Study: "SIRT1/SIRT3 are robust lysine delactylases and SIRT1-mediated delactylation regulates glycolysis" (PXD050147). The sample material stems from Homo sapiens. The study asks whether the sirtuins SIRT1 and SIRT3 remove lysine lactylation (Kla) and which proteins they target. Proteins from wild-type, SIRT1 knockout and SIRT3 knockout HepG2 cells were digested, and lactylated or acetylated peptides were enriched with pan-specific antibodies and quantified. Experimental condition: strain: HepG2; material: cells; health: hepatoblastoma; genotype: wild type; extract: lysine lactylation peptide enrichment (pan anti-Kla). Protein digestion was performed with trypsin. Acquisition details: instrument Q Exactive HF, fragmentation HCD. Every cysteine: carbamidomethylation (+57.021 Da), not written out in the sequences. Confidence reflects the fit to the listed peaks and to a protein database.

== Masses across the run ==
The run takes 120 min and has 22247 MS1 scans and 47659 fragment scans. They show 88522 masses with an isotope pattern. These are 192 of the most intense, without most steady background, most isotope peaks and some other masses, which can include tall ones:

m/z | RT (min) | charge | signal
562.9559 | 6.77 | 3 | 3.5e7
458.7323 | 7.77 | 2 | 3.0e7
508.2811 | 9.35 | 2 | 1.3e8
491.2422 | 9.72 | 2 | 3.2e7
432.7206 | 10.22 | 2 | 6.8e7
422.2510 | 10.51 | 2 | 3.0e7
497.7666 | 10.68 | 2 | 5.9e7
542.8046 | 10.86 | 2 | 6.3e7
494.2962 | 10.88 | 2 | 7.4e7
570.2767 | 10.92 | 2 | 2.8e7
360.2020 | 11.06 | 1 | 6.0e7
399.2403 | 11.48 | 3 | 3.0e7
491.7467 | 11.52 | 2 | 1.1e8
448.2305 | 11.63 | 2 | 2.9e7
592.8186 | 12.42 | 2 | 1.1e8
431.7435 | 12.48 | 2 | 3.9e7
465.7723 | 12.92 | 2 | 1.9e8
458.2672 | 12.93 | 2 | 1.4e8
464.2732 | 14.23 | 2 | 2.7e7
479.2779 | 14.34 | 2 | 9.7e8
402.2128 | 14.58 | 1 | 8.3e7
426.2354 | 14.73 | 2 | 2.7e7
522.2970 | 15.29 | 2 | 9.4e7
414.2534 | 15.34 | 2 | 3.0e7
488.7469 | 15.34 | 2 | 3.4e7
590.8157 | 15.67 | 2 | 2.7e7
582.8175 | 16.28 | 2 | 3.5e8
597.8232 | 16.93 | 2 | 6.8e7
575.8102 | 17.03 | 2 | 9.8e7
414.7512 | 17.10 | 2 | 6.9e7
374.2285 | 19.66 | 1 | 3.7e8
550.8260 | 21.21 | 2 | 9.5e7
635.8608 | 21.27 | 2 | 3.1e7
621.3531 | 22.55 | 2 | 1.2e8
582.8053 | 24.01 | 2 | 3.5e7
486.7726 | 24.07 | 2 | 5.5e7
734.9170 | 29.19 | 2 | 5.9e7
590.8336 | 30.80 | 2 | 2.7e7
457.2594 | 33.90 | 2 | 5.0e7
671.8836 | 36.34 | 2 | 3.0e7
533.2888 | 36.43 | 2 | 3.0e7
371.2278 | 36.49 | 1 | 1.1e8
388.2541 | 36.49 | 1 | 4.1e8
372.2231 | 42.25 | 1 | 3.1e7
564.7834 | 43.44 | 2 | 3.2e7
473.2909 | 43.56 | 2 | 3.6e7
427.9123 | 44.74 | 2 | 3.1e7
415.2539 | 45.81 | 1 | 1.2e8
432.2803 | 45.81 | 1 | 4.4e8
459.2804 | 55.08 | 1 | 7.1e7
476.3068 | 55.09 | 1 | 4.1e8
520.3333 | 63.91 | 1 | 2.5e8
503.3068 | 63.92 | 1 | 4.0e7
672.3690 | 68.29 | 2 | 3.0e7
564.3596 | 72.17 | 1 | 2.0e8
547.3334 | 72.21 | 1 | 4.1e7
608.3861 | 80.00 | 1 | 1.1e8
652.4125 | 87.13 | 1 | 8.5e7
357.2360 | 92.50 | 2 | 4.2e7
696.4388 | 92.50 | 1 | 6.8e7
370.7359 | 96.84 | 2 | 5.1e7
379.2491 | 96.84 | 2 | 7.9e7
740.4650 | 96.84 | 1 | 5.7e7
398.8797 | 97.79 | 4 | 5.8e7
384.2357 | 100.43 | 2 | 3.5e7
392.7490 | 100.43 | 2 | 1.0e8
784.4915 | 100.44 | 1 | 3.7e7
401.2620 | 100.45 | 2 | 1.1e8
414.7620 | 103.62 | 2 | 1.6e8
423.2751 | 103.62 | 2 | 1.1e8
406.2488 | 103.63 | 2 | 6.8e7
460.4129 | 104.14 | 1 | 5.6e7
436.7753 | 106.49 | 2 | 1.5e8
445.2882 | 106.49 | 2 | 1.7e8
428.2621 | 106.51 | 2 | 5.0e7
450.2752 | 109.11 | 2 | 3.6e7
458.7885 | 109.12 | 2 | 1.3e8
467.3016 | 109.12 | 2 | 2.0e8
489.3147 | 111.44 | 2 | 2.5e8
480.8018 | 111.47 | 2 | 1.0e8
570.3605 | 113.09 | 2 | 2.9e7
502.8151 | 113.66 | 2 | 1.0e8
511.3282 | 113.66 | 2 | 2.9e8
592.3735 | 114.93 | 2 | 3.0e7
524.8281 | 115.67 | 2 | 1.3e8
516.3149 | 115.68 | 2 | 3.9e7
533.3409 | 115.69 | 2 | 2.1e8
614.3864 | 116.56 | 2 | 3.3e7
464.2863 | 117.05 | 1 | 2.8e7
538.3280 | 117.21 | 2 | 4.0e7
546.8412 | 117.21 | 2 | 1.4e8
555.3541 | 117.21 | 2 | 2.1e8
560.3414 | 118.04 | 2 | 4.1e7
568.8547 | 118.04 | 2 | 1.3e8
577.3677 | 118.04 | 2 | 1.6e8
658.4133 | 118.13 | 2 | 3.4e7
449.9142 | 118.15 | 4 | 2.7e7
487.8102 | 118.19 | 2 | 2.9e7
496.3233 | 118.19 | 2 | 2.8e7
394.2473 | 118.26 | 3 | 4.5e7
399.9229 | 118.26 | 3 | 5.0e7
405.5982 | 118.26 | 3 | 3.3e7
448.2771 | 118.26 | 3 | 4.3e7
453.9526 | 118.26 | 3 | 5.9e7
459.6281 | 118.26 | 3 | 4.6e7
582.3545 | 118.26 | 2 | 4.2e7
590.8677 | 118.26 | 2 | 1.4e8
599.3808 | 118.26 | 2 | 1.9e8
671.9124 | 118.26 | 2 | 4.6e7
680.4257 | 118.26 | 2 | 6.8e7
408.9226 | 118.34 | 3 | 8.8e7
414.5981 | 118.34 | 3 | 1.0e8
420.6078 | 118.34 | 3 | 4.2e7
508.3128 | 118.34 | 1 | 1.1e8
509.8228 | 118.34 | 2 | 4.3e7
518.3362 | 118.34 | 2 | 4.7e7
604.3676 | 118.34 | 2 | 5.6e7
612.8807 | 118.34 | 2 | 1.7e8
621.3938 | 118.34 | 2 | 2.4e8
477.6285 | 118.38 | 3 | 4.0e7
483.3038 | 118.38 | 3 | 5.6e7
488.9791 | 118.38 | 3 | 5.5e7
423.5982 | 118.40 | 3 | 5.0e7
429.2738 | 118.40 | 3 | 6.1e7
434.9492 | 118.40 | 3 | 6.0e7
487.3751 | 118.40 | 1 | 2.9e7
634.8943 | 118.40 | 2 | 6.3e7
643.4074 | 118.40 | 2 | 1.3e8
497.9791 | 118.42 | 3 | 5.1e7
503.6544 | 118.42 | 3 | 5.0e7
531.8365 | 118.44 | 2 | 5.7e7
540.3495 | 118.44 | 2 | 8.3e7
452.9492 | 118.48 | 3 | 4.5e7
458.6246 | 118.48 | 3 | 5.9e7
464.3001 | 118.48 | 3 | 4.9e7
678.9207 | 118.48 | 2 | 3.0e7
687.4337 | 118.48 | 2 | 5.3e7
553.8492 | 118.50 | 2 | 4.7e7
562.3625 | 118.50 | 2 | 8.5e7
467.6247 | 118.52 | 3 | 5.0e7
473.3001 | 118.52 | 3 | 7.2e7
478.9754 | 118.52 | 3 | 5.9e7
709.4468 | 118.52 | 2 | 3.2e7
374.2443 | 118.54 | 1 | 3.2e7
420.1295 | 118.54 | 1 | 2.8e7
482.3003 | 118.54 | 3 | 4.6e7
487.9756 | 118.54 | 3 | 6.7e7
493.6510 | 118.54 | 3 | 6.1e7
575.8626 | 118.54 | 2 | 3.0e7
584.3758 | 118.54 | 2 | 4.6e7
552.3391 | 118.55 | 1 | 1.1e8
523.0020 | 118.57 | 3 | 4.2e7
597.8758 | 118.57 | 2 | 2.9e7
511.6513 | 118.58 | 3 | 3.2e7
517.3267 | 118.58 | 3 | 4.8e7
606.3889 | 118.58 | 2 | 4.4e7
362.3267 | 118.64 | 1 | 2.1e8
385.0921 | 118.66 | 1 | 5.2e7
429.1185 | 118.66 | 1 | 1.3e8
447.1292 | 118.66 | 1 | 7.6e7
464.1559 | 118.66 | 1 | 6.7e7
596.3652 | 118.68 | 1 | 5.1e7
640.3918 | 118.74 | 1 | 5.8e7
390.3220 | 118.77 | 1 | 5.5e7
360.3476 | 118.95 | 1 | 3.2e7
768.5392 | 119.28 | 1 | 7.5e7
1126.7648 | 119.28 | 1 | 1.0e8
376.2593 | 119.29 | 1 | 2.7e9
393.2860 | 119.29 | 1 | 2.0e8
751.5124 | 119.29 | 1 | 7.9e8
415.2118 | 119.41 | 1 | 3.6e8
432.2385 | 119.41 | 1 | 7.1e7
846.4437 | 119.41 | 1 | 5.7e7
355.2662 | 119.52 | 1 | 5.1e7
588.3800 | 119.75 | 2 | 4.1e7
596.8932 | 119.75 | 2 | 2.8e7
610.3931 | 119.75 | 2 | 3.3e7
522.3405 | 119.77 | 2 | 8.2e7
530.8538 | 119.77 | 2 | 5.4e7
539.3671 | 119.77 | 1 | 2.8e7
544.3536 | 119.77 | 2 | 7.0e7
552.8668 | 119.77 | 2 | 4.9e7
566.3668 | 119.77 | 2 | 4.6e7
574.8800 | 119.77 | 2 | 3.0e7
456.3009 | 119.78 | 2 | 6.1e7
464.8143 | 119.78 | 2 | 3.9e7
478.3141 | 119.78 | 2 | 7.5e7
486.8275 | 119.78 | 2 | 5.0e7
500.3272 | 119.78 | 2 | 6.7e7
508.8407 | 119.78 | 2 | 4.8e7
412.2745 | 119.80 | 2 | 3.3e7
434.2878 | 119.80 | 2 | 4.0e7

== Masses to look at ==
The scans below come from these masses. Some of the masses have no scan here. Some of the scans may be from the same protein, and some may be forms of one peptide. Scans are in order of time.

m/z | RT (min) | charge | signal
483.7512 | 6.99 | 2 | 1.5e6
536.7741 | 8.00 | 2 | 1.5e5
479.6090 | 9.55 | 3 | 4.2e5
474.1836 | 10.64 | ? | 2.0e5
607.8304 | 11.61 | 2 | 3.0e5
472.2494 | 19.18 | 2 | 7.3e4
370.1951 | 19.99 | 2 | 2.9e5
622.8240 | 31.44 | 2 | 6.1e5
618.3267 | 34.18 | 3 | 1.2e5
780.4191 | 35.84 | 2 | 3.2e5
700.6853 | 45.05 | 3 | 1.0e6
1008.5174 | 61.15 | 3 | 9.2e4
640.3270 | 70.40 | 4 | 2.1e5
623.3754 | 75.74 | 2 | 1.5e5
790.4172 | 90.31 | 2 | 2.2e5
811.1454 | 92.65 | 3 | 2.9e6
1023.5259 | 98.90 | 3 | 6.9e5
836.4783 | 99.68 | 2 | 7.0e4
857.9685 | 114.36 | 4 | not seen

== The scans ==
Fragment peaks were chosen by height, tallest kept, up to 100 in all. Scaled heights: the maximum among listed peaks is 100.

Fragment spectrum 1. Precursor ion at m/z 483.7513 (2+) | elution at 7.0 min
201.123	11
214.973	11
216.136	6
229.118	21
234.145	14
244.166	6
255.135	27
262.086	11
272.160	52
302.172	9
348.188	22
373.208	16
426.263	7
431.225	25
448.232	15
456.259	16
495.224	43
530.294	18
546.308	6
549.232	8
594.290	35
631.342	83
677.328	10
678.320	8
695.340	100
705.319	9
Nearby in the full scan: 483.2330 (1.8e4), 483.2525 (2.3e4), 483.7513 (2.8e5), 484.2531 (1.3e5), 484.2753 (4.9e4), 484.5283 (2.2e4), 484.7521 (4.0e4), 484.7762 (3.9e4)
Matches:
1. AK[Lactyl]TVM[Oxidation]NSK [0.90]
Fragment matches: y2 = 234.145; y3 = 348.188; y4 = 495.224; y5 = 594.290; y6 = 695.340; y7 2+ = 448.232; b2 = 272.160; b3 = 373.208; y2-H2O = 216.136; y4-CH4SO = 431.225; y5-CH4SO = 530.294; y6-CH4SO = 631.342; y6-H2O = 677.328; b2-NH3 = 255.135; a2 = 244.166; int(TV) = 201.123; int(M[Oxidation]N) = 262.086; int(K[Lactyl]T) = 302.172

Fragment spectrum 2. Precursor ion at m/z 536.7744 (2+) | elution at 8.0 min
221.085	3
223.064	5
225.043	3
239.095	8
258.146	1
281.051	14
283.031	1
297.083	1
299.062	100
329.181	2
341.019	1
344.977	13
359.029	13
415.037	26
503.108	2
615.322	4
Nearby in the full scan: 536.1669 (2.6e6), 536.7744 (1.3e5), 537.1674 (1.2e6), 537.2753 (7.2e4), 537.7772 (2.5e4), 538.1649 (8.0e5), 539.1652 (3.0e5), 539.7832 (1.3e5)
Matches:
1. K[Lactyl]GAEPSGGAAR [0.40]
Fragment matches: y7 = 615.322; b2 = 258.146; b3 = 329.181

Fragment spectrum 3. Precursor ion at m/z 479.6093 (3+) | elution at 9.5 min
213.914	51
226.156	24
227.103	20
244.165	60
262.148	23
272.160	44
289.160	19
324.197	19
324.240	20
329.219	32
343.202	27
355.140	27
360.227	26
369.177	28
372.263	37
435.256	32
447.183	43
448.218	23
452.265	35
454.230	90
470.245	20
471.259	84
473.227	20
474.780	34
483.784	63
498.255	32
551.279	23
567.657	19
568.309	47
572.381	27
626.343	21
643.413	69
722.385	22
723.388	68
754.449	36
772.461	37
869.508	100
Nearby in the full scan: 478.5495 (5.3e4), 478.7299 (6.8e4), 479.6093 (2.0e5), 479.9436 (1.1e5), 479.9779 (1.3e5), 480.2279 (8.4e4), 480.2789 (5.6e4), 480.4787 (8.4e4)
Matches:
1. KVDQPPEAK[Lactyl]KPK [0.80]
2. KVDQPPEAKK[Lactyl]PK [0.05]
Fragment matches for the leading candidate: y2 = 244.165; y3 = 372.263; y4 = 572.381; y5 = 643.413; y6 = 772.461; y7 = 869.508; y7 2+ = 435.256; y8 2+ = 483.784; b3 = 343.202; b4 = 471.259; b5 = 568.309; y2-H2O = 226.156; y6-H2O = 754.449; y8-H2O 2+ = 474.780; b4-NH3 = 454.230; b5-NH3 = 551.279; int(PE) = 227.103; int(AK[Lactyl]) = 272.160; int(K[Lactyl]K) = 329.219; int(PEAK[Lactyl]) = 498.255

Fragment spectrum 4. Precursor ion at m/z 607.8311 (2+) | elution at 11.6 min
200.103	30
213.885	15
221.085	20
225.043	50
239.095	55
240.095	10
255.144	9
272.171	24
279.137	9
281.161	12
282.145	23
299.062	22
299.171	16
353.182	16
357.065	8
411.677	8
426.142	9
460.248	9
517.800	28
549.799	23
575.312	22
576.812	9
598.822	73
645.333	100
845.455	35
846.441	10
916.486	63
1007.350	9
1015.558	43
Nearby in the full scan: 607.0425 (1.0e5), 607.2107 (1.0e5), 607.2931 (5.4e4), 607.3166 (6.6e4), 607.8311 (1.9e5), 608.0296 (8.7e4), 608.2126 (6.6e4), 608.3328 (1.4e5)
Matches:
1. QAVAK[Lactyl]GQSTPR [0.90]
Fragment matches: y2 = 272.171; y4 = 460.248; y6 = 645.333; y7 = 845.455; y8 = 916.486; y9 = 1015.558; b2 = 200.103; b3 = 299.171; y2-NH3 = 255.144; b3-H2O = 281.161; b3-NH3 = 282.145; b4-NH3 = 353.182; prec-H2O 2+ = 598.822

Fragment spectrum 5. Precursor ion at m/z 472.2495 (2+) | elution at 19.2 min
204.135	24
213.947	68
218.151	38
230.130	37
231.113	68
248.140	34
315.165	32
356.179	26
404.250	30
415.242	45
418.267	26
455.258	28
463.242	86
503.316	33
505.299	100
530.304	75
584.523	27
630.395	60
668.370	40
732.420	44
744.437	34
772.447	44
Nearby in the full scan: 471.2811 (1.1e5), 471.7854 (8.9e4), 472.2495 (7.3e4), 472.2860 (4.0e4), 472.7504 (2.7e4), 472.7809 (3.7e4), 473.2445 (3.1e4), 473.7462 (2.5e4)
Matches:
1. QFYSK[Lactyl]AK [0.90]
Fragment matches: y2 = 218.151; y3 = 418.267; y4 = 505.299; y5 = 668.370; a2 = 248.140; prec-H2O 2+ = 463.242

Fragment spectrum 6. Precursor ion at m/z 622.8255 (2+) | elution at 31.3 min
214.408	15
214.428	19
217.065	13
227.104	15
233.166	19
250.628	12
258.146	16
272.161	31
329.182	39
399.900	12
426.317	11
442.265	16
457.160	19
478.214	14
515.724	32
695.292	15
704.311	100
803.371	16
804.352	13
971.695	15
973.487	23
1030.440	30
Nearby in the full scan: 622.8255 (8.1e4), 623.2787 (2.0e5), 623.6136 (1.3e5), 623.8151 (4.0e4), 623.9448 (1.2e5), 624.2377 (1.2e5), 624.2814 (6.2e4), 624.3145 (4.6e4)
Matches:
1. AK[Lactyl]GLVPEDDTK [0.90]
Fragment matches: y4 = 478.214; y6 = 704.311; y7 = 803.371; y9 = 973.487; b2 = 272.161; b3 = 329.182; b4 = 442.265; int(PE) = 227.104; int(K[Lactyl]G) = 258.146

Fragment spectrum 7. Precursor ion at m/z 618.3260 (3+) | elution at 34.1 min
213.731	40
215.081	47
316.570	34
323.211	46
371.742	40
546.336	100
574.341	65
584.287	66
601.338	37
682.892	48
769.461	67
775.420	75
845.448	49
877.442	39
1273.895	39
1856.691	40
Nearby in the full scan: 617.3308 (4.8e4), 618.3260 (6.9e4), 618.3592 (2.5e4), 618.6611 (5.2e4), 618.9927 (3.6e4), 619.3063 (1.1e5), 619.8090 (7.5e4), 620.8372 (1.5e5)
Matches:
1. VGM[Oxidation]ADANSPPKPLSK[Lactyl]PR [0.30]
Fragment matches: y6 = 769.461; y9 2+ = 546.336; y14 2+ = 775.420; y16 2+ = 877.442; y16-CH4SO 2+ = 845.448

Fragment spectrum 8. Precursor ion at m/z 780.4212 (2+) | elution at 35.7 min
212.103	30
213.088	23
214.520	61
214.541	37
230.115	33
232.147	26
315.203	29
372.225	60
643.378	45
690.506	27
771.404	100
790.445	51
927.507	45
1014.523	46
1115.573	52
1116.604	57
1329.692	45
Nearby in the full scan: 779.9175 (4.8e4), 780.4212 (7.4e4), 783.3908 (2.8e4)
Matches:
1. QTTITSHFAK[Lactyl]GPAK isolated at M+1 [0.90]
Fragment matches: y3 = 315.203; y4 = 372.225; y6 = 643.378; y7 = 790.445; y8 = 927.507; y9 = 1014.523; y10 = 1115.573; y12 = 1329.692; b2 = 230.115; b2-H2O = 212.103; b2-NH3 = 213.088; prec-NH3 2+ = 771.404

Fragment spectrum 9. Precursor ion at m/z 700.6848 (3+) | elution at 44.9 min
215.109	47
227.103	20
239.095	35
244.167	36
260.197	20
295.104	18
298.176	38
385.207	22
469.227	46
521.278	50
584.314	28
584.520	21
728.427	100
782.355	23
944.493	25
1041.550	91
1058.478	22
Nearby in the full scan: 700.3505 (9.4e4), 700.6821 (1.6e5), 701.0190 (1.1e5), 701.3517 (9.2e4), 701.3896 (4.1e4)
Matches:
1. GKPK[Lactyl]SQACEPSEPEIEIK isolated at M+1 [0.20]
2. GK[Lactyl]PKSQACEPSEPEIEIK isolated at M+1 [0.20]
Fragment matches for the leading candidate: y2 = 260.197; y6 = 728.427; y8 = 944.493; y9 = 1041.550; y9 2+ = 521.278; int(EP) = 227.103; int(PK[Lactyl]) = 298.176; int(PK[Lactyl]S) = 385.207; int(EPEI) = 469.227

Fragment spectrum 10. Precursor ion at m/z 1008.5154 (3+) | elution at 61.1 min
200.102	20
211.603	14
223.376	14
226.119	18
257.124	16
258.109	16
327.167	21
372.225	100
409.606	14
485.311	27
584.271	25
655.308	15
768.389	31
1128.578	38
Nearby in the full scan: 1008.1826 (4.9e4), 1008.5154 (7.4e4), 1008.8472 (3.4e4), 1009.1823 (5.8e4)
Matches: none found

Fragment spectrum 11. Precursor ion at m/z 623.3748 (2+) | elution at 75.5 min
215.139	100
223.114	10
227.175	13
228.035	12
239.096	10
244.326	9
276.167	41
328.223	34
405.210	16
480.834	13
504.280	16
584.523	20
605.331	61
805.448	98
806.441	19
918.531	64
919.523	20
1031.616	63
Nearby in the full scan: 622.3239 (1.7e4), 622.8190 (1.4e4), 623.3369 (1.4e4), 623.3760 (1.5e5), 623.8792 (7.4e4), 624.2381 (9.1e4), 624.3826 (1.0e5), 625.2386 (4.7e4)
Matches:
1. TLLIK[Lactyl]TVETR [0.90]
Fragment matches: y2 = 276.167; y3 = 405.210; y4 = 504.280; y5 = 605.331; y6 = 805.448; y7 = 918.531; y8 = 1031.616; b2 = 215.139; b3 = 328.223; int(LL) = 227.175

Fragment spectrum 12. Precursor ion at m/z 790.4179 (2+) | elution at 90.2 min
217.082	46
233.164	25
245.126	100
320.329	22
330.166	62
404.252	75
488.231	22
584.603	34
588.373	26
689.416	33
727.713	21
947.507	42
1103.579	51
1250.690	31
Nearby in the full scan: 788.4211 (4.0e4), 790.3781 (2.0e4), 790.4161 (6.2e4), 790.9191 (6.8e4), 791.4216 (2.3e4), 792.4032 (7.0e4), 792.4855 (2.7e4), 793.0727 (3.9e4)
Matches:
1. TDIFGVEETAIGK[Lactyl]K [0.90]
Fragment matches: y3 = 404.252; y5 = 588.373; y6 = 689.416; y8 = 947.507; b2 = 217.082; b3 = 330.166

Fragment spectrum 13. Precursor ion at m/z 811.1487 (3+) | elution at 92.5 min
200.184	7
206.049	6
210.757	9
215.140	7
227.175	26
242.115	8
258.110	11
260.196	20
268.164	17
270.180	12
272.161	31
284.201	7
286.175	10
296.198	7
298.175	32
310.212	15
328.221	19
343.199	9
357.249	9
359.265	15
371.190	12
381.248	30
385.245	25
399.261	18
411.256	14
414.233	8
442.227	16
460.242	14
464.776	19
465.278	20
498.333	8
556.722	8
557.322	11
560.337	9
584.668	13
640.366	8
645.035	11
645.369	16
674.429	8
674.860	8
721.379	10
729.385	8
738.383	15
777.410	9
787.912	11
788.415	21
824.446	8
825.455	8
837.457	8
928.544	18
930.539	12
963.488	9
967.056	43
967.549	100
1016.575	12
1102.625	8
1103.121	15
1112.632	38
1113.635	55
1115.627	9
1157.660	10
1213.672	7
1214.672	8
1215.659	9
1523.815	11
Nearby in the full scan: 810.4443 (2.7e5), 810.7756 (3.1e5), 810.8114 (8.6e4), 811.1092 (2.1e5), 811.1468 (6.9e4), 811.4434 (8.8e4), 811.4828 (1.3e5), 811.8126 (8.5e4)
Matches:
1. IITAVPK[Lactyl]IATGHGQQGVTQVVLK isolated at M+1 [0.30]
Fragment matches: y2 = 260.196; y3 = 359.265; y18 2+ = 967.056; y19 2+ = 1016.575; y21 2+ = 1102.625; b2 = 227.175; b3 = 328.221; b4 = 399.261; b5 = 498.333; y7-NH3 2+ = 385.245; b3-H2O = 310.212; b4-H2O = 381.248; b11-H2O 2+ = 560.337; int(AVP) = 268.164; int(TAV) = 272.161; int(ITA) = 286.175; int(IATG) = 343.199; int(PK[Lactyl]IATG) = 640.366; y18 2+ 13C = 967.549; y21 2+ 13C = 1103.121

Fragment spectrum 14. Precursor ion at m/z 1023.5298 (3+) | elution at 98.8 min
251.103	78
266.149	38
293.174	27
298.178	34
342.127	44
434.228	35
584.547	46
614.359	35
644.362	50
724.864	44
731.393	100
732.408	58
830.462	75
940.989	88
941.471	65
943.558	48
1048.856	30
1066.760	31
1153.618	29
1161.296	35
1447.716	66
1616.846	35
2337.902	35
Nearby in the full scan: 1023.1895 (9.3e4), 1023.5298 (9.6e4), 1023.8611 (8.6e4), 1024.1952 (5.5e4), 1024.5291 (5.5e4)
Matches:
1. DYDPK[Lactyl]ASKPLPPAPAPDEYLVSPITGEK isolated at M+1 [0.35]
Fragment matches: y4 = 434.228; y6 = 644.362; y7 = 731.393; y8 = 830.462; y18 2+ = 940.989; y22 2+ = 1153.618; a2 = 251.103; int(PPA) = 266.149; int(PK[Lactyl]) = 298.178; int(PDE) = 342.127

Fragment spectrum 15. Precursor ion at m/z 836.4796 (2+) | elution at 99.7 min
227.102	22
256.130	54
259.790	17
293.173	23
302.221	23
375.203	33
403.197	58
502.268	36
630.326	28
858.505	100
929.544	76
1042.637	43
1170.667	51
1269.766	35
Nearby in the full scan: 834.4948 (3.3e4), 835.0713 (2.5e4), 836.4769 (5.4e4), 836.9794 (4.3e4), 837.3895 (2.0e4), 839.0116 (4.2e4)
Matches:
1. SPAFVQLAPLSSK[Lactyl]VR [0.30]
Fragment matches: y7 = 858.505; y8 = 929.544; y9 = 1042.637; y11 = 1269.766; b3 = 256.130; b4 = 403.197; b5 = 502.268; b6 = 630.326; a4 = 375.203

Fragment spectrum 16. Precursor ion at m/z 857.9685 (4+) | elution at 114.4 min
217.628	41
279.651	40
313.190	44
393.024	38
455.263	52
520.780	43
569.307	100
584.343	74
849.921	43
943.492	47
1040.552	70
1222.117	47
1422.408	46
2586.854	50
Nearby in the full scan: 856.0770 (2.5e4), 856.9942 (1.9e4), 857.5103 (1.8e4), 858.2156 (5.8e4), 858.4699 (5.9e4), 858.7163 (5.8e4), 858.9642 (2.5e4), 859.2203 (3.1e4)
Matches:
1. LQAAATLTEVANGIESLGVKPDLPPPPSK[Lactyl]APM[Oxidation]K [0.25]
2. LQAAATLTEVANGIESLGVKPDLPPPPSKAPM[Oxidation]K[Lactyl] [0.10]
Fragment matches for the leading candidate: y8 = 943.492; y9 = 1040.552; y9 2+ = 520.780; y10 2+ = 569.307; b3 = 313.190; b5 = 455.263

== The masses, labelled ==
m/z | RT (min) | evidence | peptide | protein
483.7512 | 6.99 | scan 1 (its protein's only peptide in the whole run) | AK[Lactyl]TVM[Oxidation]NSK | DNMT1 (rests on one peptide)
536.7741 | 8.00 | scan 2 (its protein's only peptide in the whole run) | K[Lactyl]GAEPSGGAAR (only a guess) | UBE2C, if the peptide is right (rests on one peptide)
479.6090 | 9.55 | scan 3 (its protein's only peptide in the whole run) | KVDQPPEAK[Lactyl]KPK (site uncertain) | HSPH1 (rests on one peptide)
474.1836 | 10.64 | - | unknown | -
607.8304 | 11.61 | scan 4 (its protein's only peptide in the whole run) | QAVAK[Lactyl]GQSTPR | PALM2AKAP2 (rests on one peptide)
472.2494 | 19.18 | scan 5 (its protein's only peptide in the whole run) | QFYSK[Lactyl]AK | NTMT1 (rests on one peptide)
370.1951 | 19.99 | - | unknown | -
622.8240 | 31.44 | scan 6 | AK[Lactyl]GLVPEDDTK | SF3A1
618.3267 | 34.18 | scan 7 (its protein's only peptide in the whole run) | VGM[Oxidation]ADANSPPKPLSK[Lactyl]PR (only a guess) | DNMT1, if the peptide is right (rests on one peptide)
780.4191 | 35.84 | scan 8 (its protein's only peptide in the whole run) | QTTITSHFAK[Lactyl]GPAK isolated at M+1 | DNMT1 (rests on one peptide)
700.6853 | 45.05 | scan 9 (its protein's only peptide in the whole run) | GKPK[Lactyl]SQACEPSEPEIEIK isolated at M+1 (only a guess) | DNMT1, if the peptide is right (rests on one peptide)
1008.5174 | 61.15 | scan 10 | unknown | -
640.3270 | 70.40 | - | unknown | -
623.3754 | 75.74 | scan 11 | TLLIK[Lactyl]TVETR | VIM
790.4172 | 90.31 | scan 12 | TDIFGVEETAIGK[Lactyl]K | SF3A1
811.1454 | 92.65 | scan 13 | IITAVPK[Lactyl]IATGHGQQGVTQVVLK isolated at M+1 (only a guess) | HCFC1, if the peptide is right
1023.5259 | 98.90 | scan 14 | DYDPK[Lactyl]ASKPLPPAPAPDEYLVSPITGEK isolated at M+1 (only a guess) | SF3A1, if the peptide is right
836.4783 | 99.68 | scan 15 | SPAFVQLAPLSSK[Lactyl]VR (only a guess) | HCFC1, if the peptide is right
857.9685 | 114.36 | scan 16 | LQAAATLTEVANGIESLGVKPDLPPPPSK[Lactyl]APM[Oxidation]K (only a guess) | HCFC1, if the peptide is right

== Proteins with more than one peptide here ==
- Scans 1 and 8: 2 peptides of DNA (cytosine-5)-methyltransferase 1 (DNMT1, P26358). These scans cover residues 164-177 and 340-347 of its 1616 residues. Scans 7 and 9 may belong here too.
- Scans 6 and 12: 2 peptides of Splicing factor 3A subunit 1 (SF3A1, Q15459). These scans cover residues 474-487 and 532-542 of its 793 residues. Scan 14 may belong here too.